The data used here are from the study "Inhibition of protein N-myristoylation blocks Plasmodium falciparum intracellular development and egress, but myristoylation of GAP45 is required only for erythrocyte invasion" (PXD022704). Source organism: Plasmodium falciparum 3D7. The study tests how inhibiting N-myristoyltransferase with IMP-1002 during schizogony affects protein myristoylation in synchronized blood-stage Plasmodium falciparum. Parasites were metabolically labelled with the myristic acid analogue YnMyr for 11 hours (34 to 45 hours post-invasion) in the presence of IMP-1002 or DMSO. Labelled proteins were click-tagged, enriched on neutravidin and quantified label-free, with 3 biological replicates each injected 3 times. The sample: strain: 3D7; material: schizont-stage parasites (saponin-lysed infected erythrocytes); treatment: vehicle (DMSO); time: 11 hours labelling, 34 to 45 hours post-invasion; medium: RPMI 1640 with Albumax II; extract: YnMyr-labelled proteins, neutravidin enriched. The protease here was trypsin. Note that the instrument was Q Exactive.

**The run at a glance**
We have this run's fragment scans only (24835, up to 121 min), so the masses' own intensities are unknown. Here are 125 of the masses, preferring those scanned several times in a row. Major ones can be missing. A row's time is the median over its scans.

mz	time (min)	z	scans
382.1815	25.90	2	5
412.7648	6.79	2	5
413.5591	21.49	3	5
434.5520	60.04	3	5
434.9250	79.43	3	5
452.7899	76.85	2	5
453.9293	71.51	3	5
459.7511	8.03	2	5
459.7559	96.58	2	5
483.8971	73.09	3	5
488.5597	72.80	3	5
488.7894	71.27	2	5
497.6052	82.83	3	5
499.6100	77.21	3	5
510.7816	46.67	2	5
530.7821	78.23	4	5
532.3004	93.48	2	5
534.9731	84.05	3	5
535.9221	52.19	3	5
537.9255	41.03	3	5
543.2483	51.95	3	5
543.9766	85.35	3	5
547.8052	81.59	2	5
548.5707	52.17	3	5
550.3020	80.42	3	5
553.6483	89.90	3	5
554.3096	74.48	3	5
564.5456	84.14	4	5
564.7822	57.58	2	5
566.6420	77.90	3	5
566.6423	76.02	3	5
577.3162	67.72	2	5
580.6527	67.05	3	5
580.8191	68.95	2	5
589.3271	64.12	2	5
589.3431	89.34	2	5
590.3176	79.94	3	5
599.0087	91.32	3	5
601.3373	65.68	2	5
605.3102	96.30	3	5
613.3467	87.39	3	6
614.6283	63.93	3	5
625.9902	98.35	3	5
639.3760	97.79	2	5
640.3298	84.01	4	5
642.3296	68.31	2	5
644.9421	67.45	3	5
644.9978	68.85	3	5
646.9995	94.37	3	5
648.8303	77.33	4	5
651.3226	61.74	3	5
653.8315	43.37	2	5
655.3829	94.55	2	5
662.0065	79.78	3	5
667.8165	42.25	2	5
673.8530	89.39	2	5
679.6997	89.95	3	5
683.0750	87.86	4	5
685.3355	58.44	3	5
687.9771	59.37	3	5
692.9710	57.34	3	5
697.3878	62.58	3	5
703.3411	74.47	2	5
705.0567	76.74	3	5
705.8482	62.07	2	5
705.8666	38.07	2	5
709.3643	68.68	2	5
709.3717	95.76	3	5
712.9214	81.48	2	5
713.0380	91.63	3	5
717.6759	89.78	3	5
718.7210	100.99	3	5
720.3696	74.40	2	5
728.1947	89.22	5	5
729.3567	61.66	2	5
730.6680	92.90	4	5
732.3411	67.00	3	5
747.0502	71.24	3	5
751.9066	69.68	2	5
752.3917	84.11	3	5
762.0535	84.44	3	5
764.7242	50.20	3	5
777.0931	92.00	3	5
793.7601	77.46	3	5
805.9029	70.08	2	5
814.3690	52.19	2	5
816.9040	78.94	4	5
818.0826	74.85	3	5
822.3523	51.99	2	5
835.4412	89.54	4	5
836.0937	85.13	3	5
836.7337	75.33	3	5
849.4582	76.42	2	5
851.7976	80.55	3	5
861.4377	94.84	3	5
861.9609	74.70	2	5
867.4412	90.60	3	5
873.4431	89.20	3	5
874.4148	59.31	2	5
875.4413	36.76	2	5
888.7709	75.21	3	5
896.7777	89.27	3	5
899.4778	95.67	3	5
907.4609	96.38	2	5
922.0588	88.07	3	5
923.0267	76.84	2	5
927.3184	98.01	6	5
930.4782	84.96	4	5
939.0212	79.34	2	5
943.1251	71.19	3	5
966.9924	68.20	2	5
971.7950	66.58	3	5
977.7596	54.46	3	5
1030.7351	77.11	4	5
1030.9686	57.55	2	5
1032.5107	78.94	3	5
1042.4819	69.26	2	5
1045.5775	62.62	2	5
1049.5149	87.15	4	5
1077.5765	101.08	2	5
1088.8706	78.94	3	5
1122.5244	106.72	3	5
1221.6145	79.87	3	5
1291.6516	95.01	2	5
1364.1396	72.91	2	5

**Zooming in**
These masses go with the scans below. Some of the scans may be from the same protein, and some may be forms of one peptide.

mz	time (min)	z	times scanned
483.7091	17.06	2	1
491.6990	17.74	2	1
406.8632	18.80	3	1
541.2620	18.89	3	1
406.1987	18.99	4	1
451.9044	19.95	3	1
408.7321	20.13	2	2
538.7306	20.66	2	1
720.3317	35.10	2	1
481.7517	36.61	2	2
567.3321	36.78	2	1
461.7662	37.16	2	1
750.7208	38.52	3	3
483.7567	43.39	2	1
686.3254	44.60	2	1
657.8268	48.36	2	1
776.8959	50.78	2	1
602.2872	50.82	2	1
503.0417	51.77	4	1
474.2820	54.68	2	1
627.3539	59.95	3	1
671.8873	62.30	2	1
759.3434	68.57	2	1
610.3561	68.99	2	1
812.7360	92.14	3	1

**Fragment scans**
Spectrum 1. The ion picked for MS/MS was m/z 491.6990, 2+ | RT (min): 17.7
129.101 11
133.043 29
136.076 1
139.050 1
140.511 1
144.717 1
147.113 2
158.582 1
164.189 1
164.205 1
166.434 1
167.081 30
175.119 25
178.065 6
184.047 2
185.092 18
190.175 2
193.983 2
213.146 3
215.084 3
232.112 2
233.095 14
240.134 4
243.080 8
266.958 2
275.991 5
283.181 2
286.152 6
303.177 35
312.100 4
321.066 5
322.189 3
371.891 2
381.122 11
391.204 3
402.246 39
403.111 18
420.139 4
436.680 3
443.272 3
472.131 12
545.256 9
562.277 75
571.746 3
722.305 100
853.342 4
Interpretation: EMC(cam)C(cam)VQR, 0.99
From: Multidrug resistance-associated protein 1 (PF3D7_0112200, Q9U0N4)
Ions assigned: y5 (722.31), y4 (562.28), y3 (402.25), y2 (303.18), Imm-C(cam) (133.04), y1 (175.12), b3-H2O (403.11), a2 (233.10), y4-NH3 (545.26), b2-H2O (243.08), y2-NH3 (286.15), internal-C(cam)C(cam) (321.07), y6 (853.34), internal-C(cam)C(cam)V (420.14)

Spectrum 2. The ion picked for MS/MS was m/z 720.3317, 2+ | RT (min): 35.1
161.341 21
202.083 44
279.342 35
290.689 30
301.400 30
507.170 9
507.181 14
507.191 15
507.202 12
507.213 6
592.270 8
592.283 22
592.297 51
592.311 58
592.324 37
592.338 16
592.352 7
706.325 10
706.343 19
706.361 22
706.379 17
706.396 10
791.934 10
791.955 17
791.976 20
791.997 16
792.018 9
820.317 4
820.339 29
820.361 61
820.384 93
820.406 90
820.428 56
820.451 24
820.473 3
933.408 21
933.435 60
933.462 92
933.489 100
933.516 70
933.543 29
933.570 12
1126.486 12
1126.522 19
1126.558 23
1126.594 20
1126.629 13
Interpretation: SSSNMINNPSNFK, 0.90
From: Multidrug resistance-associated protein 1 (PF3D7_0112200, Q9U0N4)
Ions assigned: y8 (933.49), y7 (820.38), y5 (592.31), y6 (706.34), b5 (507.19)

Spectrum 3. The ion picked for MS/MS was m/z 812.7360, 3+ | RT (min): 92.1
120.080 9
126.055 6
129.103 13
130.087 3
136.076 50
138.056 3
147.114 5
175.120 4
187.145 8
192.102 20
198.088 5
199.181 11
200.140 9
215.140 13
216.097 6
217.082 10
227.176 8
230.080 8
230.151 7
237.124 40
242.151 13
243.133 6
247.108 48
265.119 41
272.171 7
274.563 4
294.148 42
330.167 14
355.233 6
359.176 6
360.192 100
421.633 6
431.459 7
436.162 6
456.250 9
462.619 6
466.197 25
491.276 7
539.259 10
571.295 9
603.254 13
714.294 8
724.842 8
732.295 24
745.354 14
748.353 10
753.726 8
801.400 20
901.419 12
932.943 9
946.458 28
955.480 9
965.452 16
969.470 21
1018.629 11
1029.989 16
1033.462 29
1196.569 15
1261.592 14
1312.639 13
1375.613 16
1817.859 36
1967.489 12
Interpretation: YTILQSELLNDLSTIEHGDM(ox)K, 0.99
From: Multidrug resistance-associated protein 1 (PF3D7_0112200, Q9U0N4)
Ions assigned: b3-H2O (360.19), Imm-Y (136.08), b2-H2O (247.11), y2 (294.15), b2 (265.12), a2 (237.12), y16 (1817.86), y9 (1033.46), y4 (466.20), y6 (732.30), y9-CH4SO (969.47), y14^2 (801.40), y12 (1375.61), y18^2 (1029.99), y11 (1261.59), internal-SEL (330.17), internal-TI (215.14), y5 (603.25), internal-LQ (242.15), y1-H2O (129.10), internal-IL-CO (199.18), y5-CH4SO (539.26), internal-SE (217.08), internal-TI-CO (187.15), y6-H2O (714.29), internal-IL (227.18), y2-CH4SO (230.15), internal-QS (216.10), internal-EL (243.13), internal-ILQ (355.23), internal-QS-H2O (198.09), y1 (147.11), y1-NH3 (130.09)

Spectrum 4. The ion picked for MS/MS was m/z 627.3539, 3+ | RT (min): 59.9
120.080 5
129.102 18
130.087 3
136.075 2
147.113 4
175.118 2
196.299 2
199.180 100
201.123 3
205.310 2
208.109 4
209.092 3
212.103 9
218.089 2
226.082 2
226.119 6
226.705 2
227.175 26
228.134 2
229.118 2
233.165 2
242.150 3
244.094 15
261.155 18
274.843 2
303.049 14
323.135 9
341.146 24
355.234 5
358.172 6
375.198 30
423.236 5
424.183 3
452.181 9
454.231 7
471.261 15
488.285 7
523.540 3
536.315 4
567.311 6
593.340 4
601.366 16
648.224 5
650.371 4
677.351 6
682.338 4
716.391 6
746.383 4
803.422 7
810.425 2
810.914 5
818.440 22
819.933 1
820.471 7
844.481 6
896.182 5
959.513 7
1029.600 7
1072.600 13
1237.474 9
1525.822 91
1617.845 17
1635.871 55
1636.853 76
Interpretation: LIQPNEILDKDLINNK, 0.99
From: Multidrug resistance-associated protein 1 (PF3D7_0112200, Q9U0N4)
Ions assigned: a2 (199.18), y13 (1525.82), y14-NH3 (1636.85), y14-H2O (1635.87), y3 (375.20), b2 (227.18), internal-PNE (341.15), y14-H2O^2 (818.44), y2 (261.16), y1-H2O (129.10), y5 (601.37), y4-NH3 (471.26), internal-NE (244.09), y9 (1072.60), internal-PN (212.10), internal-PNE-H2O (323.14), y4 (488.29), y8 (959.51), internal-PNEI (454.23), y3-NH3 (358.17), y7 (844.48), internal-PNEIL (567.31), y6 (716.39), internal-QP (226.12), b3 (355.23), y10^2 (593.34), internal-PNEILD (682.34), y1 (147.11), internal-IQ (242.15), y1-NH3 (130.09), internal-LD-CO (201.12), internal-NE-H2O (226.08), internal-IN (228.13), internal-LD (229.12)

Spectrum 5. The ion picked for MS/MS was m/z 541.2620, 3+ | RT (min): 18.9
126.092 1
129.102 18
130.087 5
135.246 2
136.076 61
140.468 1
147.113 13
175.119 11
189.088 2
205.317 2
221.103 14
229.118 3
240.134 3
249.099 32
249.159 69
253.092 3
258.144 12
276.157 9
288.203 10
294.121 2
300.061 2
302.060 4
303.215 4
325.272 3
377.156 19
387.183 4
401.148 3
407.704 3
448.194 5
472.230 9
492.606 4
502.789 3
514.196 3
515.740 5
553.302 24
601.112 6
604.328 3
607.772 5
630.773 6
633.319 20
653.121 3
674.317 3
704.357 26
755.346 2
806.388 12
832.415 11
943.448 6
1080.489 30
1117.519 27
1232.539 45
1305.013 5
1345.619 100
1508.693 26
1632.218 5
Interpretation: LYIDSSHDSAKEEK, 0.99
From: CX3CL1-binding protein 1 (CBP1, Q8I2D9)
Ions assigned: y12 (1345.62), a2 (249.16), Imm-Y (136.08), y11 (1232.54), y10 (1117.52), y13 (1508.69), y1-H2O (129.10), y1 (147.11), y2-H2O (258.14), y7 (806.39), y8^2 (472.23), y2 (276.16), y8 (943.45), y9^2 (515.74), y11-H2O^2 (607.77), y1-NH3 (130.09), y3-H2O (387.18), y5 (604.33), internal-HD (253.09), internal-ID (229.12)

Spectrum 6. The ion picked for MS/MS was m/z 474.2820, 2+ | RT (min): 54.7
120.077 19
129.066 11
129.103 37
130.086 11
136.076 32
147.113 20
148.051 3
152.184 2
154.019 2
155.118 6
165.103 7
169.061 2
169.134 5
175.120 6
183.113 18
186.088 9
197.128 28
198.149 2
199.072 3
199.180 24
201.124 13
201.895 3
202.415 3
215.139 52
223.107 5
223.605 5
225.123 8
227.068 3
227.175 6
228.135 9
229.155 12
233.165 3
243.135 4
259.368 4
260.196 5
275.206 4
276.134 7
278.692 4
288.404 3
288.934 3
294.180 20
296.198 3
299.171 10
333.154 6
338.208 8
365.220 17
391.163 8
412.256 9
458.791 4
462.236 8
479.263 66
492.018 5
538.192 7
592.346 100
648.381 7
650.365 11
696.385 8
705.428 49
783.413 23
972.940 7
Interpretation: EIIINAFK, 0.99
From: Plasmodium RESA N-terminal domain-containing protein (PF3D7_1476300, Q8IK74)
Ions assigned: y5 (592.35), y4 (479.26), a2 (215.14), y6 (705.43), y1-H2O (129.10), internal-II-CO (199.18), y1 (147.11), y2 (294.18), y3 (365.22), y1-NH3 (130.09), internal-INA (299.17), internal-NA (186.09), internal-IN (228.14), internal-IINA (412.26), b2-H2O (225.12), b3-H2O (338.21), y4-NH3 (462.24), internal-II (227.18), internal-NAF (333.15), b2 (243.14)

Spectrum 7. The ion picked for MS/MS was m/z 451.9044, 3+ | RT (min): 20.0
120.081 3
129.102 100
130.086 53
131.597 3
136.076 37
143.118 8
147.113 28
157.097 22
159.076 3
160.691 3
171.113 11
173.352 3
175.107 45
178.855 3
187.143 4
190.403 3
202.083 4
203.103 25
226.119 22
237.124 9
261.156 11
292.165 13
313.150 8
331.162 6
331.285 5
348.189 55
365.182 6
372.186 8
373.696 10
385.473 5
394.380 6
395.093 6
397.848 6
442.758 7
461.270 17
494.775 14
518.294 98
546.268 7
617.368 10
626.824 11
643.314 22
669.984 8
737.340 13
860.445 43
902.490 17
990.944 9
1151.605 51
Interpretation: TTYKENVGISNK, 0.99
From: Multidrug resistance-associated protein 1 (PF3D7_0112200, Q9U0N4)
Ions assigned: y1-H2O (129.10), y5 (518.29), y3 (348.19), y1-NH3 (130.09), y10 (1151.61), a2 (175.11), y8 (860.45), Imm-Y (136.08), y1 (147.11), b2 (203.10), internal-VG (157.10), y4 (461.27), y9^2 (494.78), b6 (737.34), internal-YK (292.17), y11^2 (626.82), y2 (261.16), internal-GI (171.11), y6 (617.37), internal-KEN (372.19), internal-GI-CO (143.12), y3-NH3 (331.16), internal-SN (202.08)

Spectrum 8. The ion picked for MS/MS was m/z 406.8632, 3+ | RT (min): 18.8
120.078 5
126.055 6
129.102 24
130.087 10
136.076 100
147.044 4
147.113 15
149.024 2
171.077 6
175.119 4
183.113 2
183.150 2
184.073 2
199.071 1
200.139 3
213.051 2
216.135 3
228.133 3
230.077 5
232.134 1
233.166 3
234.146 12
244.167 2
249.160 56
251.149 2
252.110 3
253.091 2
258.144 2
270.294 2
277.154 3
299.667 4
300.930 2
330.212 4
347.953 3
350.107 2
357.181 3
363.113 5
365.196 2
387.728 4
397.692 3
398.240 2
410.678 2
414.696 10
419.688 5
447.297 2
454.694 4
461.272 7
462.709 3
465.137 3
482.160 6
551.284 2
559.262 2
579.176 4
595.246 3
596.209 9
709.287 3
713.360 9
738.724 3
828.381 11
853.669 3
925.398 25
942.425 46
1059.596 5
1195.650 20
Interpretation: YINDDHNLSK, 0.99
From: Multidrug resistance-associated protein 1 (PF3D7_0112200, Q9U0N4)
Ions assigned: Imm-Y (136.08), a2 (249.16), y8 (942.43), y8-NH3 (925.40), y1-H2O (129.10), y1 (147.11), y2 (234.15), y7 (828.38), y1-NH3 (130.09), y7^2 (414.70), y6 (713.36), y4 (461.27), internal-NDDH (482.16), internal-ND (230.08), y5^2 (299.67), b2 (277.15), internal-IN (228.13), internal-HN (252.11), internal-IN-CO (200.14), y2-H2O (216.14), y8-H2O^2 (462.71), y6^2 (357.18), internal-DH (253.09)

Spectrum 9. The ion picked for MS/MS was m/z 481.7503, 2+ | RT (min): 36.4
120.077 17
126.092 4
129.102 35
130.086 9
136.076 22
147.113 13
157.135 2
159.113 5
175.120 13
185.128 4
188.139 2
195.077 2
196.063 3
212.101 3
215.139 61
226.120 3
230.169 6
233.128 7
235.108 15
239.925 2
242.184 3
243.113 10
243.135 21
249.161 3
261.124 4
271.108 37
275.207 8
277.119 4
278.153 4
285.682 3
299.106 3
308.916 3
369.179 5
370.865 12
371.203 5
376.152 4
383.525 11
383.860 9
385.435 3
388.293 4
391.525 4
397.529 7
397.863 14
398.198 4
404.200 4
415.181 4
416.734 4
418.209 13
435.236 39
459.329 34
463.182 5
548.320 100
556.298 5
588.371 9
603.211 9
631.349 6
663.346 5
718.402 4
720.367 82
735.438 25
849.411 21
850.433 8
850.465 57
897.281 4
Interpretation: LEGDIPYR, 0.99
From: Protein phosphatase PPM5, putative (PF3D7_0810300, C0H4T6)
Ions assigned: y4 (548.32), y6 (720.37), a2 (215.14), y3 (435.24), Imm-Y (136.08), y7 (849.41), b2 (243.14), y3-NH3 (418.21), y1 (175.12), internal-PY-CO (233.13), y5 (663.35), internal-PY (261.12), b4 (415.18)

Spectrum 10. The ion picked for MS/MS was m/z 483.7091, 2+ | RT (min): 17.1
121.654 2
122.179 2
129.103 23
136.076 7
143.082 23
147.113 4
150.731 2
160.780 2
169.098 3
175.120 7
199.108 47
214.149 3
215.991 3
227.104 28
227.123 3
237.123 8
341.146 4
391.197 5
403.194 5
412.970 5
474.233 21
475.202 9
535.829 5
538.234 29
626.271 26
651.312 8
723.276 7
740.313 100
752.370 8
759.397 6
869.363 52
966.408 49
Interpretation: no confident match

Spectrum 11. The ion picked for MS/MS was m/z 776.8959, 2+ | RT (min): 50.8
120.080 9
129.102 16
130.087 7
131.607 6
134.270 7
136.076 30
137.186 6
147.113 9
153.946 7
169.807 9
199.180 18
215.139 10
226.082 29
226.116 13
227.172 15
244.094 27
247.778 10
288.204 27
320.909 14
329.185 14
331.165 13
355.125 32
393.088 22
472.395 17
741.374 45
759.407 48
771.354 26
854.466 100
Interpretation: ENELNVITTQTYK, 0.90
From: Multidrug resistance-associated protein 1 (PF3D7_0112200, Q9U0N4)
Ions assigned: y7 (854.47), y6 (741.37), b3-H2O (355.13), Imm-Y (136.08), b2-H2O (226.08), b2 (244.09), y1-H2O (129.10), internal-IT (215.14), y1 (147.11), y1-NH3 (130.09)

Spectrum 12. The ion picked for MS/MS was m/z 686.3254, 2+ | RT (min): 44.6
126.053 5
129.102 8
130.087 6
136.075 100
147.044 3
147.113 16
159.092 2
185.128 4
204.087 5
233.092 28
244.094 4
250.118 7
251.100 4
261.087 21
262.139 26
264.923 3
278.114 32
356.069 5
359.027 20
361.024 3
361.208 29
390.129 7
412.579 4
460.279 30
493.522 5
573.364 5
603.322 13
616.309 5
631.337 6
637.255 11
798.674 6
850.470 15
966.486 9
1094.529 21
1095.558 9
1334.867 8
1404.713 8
Interpretation: YNEDYNIVVDK, 0.99
From: Multidrug resistance-associated protein 1 (PF3D7_0112200, Q9U0N4)
Ions assigned: Imm-Y (136.08), b2 (278.11), y4 (460.28), y3 (361.21), y2 (262.14), b2-NH3 (261.09), y9 (1094.53), y1 (147.11), y7 (850.47), y1-H2O (129.10), a2 (250.12), b3-NH3 (390.13), y1-NH3 (130.09), y5 (573.36), internal-NE (244.09)

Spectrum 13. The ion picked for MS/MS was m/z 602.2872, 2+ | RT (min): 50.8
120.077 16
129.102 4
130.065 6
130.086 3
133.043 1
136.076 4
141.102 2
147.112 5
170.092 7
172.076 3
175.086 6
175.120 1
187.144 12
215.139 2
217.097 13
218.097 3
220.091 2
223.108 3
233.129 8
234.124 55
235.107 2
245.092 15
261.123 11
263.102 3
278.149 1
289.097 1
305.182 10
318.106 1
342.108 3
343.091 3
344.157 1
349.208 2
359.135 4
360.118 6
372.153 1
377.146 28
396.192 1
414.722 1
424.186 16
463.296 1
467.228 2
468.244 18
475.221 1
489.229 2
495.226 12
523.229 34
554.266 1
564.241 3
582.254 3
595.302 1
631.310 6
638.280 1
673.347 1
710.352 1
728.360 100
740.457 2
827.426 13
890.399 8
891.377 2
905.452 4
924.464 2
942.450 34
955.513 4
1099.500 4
Interpretation: NFDVPYYASK, 0.99
From: Multidrug resistance-associated protein 1 (PF3D7_0112200, Q9U0N4)
Ions assigned: y6 (728.36), a2 (234.12), y8 (942.45), b3 (377.15), y4 (468.24), internal-PYY (424.19), b2-NH3 (245.09), y7 (827.43), internal-PYYA (495.23), internal-PY (261.12), y3 (305.18), internal-PY-CO (233.13), b3-NH3 (360.12), y5 (631.31), y1 (147.11), Imm-Y (136.08), y1-H2O (129.10), b3-H2O (359.14), internal-PYYAS (582.25), internal-FD (263.10), y1-NH3 (130.09), internal-YA (235.11), y6-H2O (710.35), internal-DVPY (475.22)

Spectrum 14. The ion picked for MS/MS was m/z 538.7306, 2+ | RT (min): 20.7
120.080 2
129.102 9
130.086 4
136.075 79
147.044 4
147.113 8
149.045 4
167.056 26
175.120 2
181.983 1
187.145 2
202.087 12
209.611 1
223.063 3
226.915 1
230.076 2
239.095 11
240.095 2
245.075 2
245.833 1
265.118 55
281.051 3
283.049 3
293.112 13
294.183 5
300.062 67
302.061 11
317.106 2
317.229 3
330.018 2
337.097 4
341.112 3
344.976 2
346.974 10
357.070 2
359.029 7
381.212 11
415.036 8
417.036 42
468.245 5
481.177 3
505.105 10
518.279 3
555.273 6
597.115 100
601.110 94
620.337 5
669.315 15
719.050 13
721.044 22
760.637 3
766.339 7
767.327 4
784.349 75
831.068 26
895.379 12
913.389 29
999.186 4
Interpretation: YEDNSSSFK, 0.99
From: Multidrug resistance-associated protein 1 (PF3D7_0112200, Q9U0N4)
Ions assigned: Imm-Y (136.08), y7 (784.35), a2 (265.12), y8 (913.39), y6 (669.32), b2 (293.11), y8-H2O (895.38), y3 (381.21), y1-H2O (129.10), y1 (147.11), y7-H2O (766.34), y5 (555.27), y4 (468.25), y2 (294.18), y7-NH3 (767.33), y1-NH3 (130.09), internal-DNS (317.11), Imm-F (120.08)

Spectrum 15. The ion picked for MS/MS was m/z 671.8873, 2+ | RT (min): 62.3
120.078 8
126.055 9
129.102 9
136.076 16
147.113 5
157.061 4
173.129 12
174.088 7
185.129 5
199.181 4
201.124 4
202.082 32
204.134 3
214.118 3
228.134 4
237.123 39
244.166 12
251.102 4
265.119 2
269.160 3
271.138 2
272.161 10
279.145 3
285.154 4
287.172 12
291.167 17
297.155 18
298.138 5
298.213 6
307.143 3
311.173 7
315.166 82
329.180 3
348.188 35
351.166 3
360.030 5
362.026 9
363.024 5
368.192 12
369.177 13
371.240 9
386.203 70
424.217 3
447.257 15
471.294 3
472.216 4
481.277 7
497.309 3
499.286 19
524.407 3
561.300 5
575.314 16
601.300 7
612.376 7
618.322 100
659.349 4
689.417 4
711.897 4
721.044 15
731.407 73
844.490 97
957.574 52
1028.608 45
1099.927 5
Interpretation: NSLAIIIGNVGSGK, 0.99
From: Multidrug resistance-associated protein 1 (PF3D7_0112200, Q9U0N4)
Ions assigned: y7 (618.32), y9 (844.49), b3 (315.17), y8 (731.41), b4 (386.20), y10 (957.57), y11 (1028.61), y4 (348.19), b2 (202.08), b5 (499.29), b3-H2O (297.16), y3 (291.17), y5 (447.26), b4-NH3 (369.18), a3 (287.17), b4-H2O (368.19), internal-SL-CO (173.13), internal-SLA (272.16), y1-H2O (129.10), y7-NH3 (601.30), b5-H2O (481.28), b6 (612.38), a2 (174.09), internal-LAI (298.21), y6 (561.30), internal-LA (185.13), y1 (147.11), b3-NH3 (298.14), internal-SL (201.12), internal-IGN (285.15), y2 (204.13), a5 (471.29), internal-NV (214.12), internal-GNV (271.14)

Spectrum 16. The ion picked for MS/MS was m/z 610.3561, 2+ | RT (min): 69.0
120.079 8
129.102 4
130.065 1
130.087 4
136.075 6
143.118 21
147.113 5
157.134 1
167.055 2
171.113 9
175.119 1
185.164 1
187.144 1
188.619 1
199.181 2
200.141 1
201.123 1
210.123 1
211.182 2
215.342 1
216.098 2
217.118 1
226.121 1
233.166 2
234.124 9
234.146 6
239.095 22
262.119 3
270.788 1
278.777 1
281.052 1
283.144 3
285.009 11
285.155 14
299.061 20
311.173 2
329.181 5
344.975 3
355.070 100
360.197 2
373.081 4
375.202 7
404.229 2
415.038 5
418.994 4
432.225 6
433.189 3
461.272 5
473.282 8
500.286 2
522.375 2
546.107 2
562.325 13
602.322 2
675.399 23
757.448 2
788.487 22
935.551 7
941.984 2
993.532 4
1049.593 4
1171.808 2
Interpretation: GINFLLTNISK, 0.99
From: Basal complex transmembrane protein 2 (PF3D7_0704100, C0H4K4)
Ions assigned: y6 (675.40), y7 (788.49), a2 (143.12), b3 (285.16), y5 (562.33), b2 (171.11), Imm-F (120.08), internal-INF (375.20), y8 (935.55), y2 (234.15), b4 (432.23), internal-LTN (329.18), y1 (147.11), y4 (461.27), y1-H2O (129.10), y9 (1049.59), y1-NH3 (130.09), internal-LTN-H2O (311.17), a4 (404.23), y2-NH3 (217.12)

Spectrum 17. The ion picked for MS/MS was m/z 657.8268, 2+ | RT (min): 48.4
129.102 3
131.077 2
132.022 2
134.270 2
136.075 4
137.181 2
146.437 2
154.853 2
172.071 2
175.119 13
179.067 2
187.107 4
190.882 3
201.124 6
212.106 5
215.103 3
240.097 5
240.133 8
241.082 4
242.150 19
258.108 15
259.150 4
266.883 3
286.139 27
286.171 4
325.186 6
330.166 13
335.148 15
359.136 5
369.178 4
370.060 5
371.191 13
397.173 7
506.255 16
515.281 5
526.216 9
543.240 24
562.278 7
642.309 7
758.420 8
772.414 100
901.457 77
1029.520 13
Interpretation: GDIQELPNIC(cam)R, 0.99
From: Multidrug resistance-associated protein 1 (PF3D7_0112200, Q9U0N4)
Ions assigned: y6 (772.41), y7 (901.46), b3 (286.14), b5 (543.24), internal-IQ (242.15), y8-H2O^2 (506.26), y2 (335.15), internal-QE (258.11), y1 (175.12), internal-IQE (371.19), y5^2 (330.17), y8 (1029.52), b5-NH3 (526.22), b4-NH3 (397.17), y5-NH3 (642.31), y4 (562.28), internal-LPN (325.19), internal-QE-H2O (240.10)

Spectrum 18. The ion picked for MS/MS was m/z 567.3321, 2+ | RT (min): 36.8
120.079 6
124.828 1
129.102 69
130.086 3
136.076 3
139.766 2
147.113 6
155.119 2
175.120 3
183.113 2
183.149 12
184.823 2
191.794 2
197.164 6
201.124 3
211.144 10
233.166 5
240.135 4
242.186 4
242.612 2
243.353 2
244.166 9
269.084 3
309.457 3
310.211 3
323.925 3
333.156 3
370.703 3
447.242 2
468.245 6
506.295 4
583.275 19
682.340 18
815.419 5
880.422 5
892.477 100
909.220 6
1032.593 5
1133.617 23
Interpretation: KIPLVN(deam)GTYK, 0.99
From: Multidrug resistance-associated protein 1 (PF3D7_0112200, Q9U0N4)
Ions assigned: y8 (892.48), y1-H2O (129.10), y5 (583.28), y6 (682.34), internal-IP-CO (183.15), internal-IP (211.14), y4 (468.25), y1 (147.11), b2 (242.19), Imm-Y (136.08), internal-PLV (310.21), y1-NH3 (130.09)

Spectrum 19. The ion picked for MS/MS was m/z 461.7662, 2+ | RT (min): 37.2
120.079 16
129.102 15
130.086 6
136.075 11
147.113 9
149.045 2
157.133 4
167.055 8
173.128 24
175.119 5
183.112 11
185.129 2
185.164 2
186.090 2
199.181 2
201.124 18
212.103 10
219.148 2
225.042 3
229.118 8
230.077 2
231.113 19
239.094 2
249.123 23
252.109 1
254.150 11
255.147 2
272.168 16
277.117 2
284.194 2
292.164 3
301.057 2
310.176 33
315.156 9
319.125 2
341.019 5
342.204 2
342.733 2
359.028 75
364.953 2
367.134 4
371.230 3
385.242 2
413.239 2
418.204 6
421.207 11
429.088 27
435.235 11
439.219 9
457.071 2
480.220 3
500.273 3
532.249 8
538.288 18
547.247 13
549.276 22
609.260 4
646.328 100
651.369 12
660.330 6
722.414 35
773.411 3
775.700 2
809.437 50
Interpretation: ISAIVEYK, 0.99
From: Multidrug resistance-associated protein 1 (PF3D7_0112200, Q9U0N4)
Ions assigned: y7 (809.44), y6 (722.41), y2 (310.18), a2 (173.13), b2 (201.12), y4 (538.29), y1-H2O (129.10), y5 (651.37), b2-H2O (183.11), Imm-Y (136.08), y3-H2O (421.21), b3-H2O (254.15), y1 (147.11), y3 (439.22), y1-NH3 (130.09), y2-H2O (292.16), internal-SAIV (371.23), internal-AIVE (413.24), b4 (385.24), internal-IVE (342.20), internal-AIV (284.19)

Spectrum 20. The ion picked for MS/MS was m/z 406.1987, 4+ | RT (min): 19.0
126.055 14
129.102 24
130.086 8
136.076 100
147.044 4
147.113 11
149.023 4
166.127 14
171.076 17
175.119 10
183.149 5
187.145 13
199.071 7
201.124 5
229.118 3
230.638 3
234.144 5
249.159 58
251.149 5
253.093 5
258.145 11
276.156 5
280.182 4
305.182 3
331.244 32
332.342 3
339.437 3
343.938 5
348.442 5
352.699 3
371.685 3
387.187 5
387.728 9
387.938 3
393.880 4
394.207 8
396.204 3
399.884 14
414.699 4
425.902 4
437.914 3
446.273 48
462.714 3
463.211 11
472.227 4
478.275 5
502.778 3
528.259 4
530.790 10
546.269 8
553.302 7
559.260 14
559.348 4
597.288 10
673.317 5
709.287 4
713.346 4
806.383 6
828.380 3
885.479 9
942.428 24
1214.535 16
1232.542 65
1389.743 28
Same neutral mass as scan 5, at another charge and at about the same time. Recurring here: scan 5's y1, y2, y7, y8^2 and y11.
Interpretation: LYIDSSHDSAKEEK, 0.99
From: CX3CL1-binding protein 1 (CBP1, Q8I2D9)
Ions assigned: Imm-Y (136.08), y11 (1232.54), a2 (249.16), y1-H2O (129.10), y11-H2O (1214.54), y10^2 (559.26), y2-H2O (258.15), y1 (147.11), y1-NH3 (130.09), y7 (806.38), internal-HD (253.09), y2 (276.16), y12^2 (673.32), internal-ID-CO (201.12), y3-H2O (387.19), y8^2 (472.23), internal-ID (229.12)

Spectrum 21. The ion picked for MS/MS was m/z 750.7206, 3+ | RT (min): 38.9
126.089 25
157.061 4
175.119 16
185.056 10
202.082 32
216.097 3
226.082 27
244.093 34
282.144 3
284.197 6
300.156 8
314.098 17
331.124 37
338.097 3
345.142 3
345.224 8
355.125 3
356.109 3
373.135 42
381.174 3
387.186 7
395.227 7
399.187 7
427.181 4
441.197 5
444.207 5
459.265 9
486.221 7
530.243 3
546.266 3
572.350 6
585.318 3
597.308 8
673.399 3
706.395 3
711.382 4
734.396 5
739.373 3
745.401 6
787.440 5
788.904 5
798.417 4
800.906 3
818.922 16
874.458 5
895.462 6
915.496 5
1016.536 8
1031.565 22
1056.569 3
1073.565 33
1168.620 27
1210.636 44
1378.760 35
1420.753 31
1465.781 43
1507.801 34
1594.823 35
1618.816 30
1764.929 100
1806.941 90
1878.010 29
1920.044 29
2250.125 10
Interpretation: unassigned

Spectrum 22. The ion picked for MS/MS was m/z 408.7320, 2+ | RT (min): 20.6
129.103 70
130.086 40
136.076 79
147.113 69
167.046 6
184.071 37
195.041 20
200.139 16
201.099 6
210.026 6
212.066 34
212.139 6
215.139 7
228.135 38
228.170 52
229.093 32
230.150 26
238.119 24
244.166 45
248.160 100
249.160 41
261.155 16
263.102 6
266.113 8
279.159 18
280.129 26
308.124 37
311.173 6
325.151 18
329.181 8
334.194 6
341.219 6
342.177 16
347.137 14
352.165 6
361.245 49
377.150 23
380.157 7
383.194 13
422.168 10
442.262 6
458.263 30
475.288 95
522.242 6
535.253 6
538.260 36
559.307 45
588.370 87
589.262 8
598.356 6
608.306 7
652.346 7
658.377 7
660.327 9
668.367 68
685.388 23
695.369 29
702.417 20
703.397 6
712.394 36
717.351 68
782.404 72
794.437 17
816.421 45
Interpretation: NNLNITK, 0.95
From: Multidrug resistance-associated protein 1 (PF3D7_0112200, Q9U0N4)
Ions assigned: y2 (248.16), y4 (475.29), y5 (588.37), y1-H2O (129.10), y1 (147.11), y3 (361.25), y1-NH3 (130.09), b2-NH3 (212.07), b2 (229.09), y4-NH3 (458.26), y2-H2O (230.15), y6-NH3 (685.39), y6 (702.42), b3-NH3 (325.15), b3 (342.18), internal-NIT (329.18), b6-H2O (652.35), internal-NIT-H2O (311.17), internal-LNI (341.22), a2 (201.10)

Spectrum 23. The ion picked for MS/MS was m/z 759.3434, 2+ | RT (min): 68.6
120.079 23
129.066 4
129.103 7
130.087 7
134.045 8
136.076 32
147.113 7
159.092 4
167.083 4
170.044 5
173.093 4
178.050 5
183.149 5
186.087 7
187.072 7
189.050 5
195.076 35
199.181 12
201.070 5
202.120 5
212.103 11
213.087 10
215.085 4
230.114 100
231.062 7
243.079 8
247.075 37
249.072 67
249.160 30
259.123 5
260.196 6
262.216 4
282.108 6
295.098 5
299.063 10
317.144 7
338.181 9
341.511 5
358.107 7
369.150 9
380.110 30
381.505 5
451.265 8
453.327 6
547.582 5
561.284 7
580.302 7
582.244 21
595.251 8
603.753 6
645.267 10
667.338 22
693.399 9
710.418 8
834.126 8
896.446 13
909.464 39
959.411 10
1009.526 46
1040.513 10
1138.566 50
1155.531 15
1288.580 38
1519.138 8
Interpretation: TQSELSHLLEMDD, 0.99
From: Multidrug resistance-associated protein 1 (PF3D7_0112200, Q9U0N4)
Ions assigned: b2 (230.11), y2 (249.07), b10 (1138.57), b9 (1009.53), y11 (1288.58), internal-MD (247.08), y3 (380.11), b8 (896.45), b2-H2O (212.10), y8 (959.41), b2-NH3 (213.09), internal-LSH (338.18), y1 (134.05), internal-LSHL (451.27), b10-NH3^2 (561.28), y2-H2O (231.06), b3 (317.14), a2 (202.12)

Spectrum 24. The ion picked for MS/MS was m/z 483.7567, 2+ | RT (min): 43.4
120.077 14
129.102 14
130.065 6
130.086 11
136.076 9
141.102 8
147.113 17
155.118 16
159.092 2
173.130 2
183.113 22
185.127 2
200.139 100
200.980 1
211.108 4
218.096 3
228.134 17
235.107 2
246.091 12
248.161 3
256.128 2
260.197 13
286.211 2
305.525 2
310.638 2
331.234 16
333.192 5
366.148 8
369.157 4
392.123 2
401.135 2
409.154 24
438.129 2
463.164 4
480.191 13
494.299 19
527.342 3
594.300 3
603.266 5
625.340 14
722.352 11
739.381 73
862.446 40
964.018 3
Interpretation: NINMYALK, 0.99
From: Multidrug resistance-associated protein 1 (PF3D7_0112200, Q9U0N4)
Ions assigned: a2 (200.14), y6 (739.38), internal-NMY (409.15), y4 (494.30), b2 (228.13), y1 (147.11), y3 (331.23), y1-H2O (129.10), y5 (625.34), internal-NMYA (480.19), y2 (260.20), internal-NM (246.09), y1-NH3 (130.09), y6-NH3 (722.35), Imm-Y (136.08), internal-MYA (366.15), b2-NH3 (211.11), internal-NM-CO (218.10), internal-YA (235.11), internal-AL (185.13)

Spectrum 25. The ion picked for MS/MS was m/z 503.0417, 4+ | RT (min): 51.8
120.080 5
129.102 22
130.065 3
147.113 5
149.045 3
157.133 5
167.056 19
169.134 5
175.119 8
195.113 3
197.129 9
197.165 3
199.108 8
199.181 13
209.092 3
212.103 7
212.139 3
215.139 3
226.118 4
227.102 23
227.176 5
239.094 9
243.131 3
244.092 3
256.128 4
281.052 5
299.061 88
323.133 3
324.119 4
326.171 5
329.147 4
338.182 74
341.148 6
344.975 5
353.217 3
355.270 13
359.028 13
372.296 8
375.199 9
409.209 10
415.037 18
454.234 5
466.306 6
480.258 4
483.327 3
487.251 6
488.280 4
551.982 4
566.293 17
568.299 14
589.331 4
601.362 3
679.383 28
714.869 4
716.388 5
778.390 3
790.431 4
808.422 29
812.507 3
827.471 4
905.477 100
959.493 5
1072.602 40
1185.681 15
Interpretation: KLIQPNEILDKDLINNK as its M+1 isotope, 0.99
From: Multidrug resistance-associated protein 1 (PF3D7_0112200, Q9U0N4)
Ions assigned: y9 (1072.60), y1-H2O (129.10), y10 (1185.68), b3 (355.27), y3 (375.20), b4-NH3 (466.31), b3-H2O^2 (169.13), y6 (716.39), y1 (147.11), y4 (488.28), y8^2 (480.26), y7-NH3 (827.47), b4 (483.33), y5 (601.36)

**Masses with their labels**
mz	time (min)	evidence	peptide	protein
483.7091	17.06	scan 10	no label	-
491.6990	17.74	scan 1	EMC(cam)C(cam)VQR	Multidrug resistance-associated protein 1 (Q9U0N4)
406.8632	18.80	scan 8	YINDDHNLSK	Multidrug resistance-associated protein 1 (Q9U0N4)
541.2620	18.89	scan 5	LYIDSSHDSAKEEK	CBP1
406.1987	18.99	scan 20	LYIDSSHDSAKEEK	CBP1
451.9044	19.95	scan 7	TTYKENVGISNK	Multidrug resistance-associated protein 1 (Q9U0N4)
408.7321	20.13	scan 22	NNLNITK	Multidrug resistance-associated protein 1 (Q9U0N4)
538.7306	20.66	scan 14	YEDNSSSFK	Multidrug resistance-associated protein 1 (Q9U0N4)
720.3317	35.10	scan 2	SSSNMINNPSNFK	Multidrug resistance-associated protein 1 (Q9U0N4)
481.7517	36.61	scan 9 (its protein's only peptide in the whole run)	LEGDIPYR	Protein phosphatase PPM5, putative (C0H4T6) (rests on one peptide)
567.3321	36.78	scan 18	KIPLVN(deam)GTYK	Multidrug resistance-associated protein 1 (Q9U0N4)
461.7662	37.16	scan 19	ISAIVEYK	Multidrug resistance-associated protein 1 (Q9U0N4)
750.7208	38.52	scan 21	no label	-
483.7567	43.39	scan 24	NINMYALK	Multidrug resistance-associated protein 1 (Q9U0N4)
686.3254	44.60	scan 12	YNEDYNIVVDK	Multidrug resistance-associated protein 1 (Q9U0N4)
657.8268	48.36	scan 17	GDIQELPNIC(cam)R	Multidrug resistance-associated protein 1 (Q9U0N4)
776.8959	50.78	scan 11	ENELNVITTQTYK	Multidrug resistance-associated protein 1 (Q9U0N4)
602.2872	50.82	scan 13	NFDVPYYASK	Multidrug resistance-associated protein 1 (Q9U0N4)
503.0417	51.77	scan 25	KLIQPNEILDKDLINNK as its M+1 isotope	Multidrug resistance-associated protein 1 (Q9U0N4)
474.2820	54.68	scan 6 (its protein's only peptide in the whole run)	EIIINAFK	Plasmodium RESA N-terminal domain-containing protein (Q8IK74) (rests on one peptide)
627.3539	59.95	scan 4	LIQPNEILDKDLINNK	Multidrug resistance-associated protein 1 (Q9U0N4)
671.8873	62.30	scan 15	NSLAIIIGNVGSGK	Multidrug resistance-associated protein 1 (Q9U0N4)
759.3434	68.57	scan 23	TQSELSHLLEMDD	Multidrug resistance-associated protein 1 (Q9U0N4)
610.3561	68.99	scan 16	GINFLLTNISK	Basal complex transmembrane protein 2 (C0H4K4)
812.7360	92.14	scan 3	YTILQSELLNDLSTIEHGDM(ox)K	Multidrug resistance-associated protein 1 (Q9U0N4)

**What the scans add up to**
- Scans 1, 2, 3, 4, 7, 8, 11, 12, 13, 14, 15, 17, 18, 19, 22, 23, 24 and 25: 18 peptides of Multidrug resistance-associated protein 1 (PF3D7_0112200, Q9U0N4). These scans cover residues 2-13, 45-65, 524-534, 686-699, 759-789, 818-834, 955-961, 1127-1148, 1467-1473, 1491-1503, 1513-1520, 1554-1563, 1573-1580 and 1810-1822 of its 1822 residues.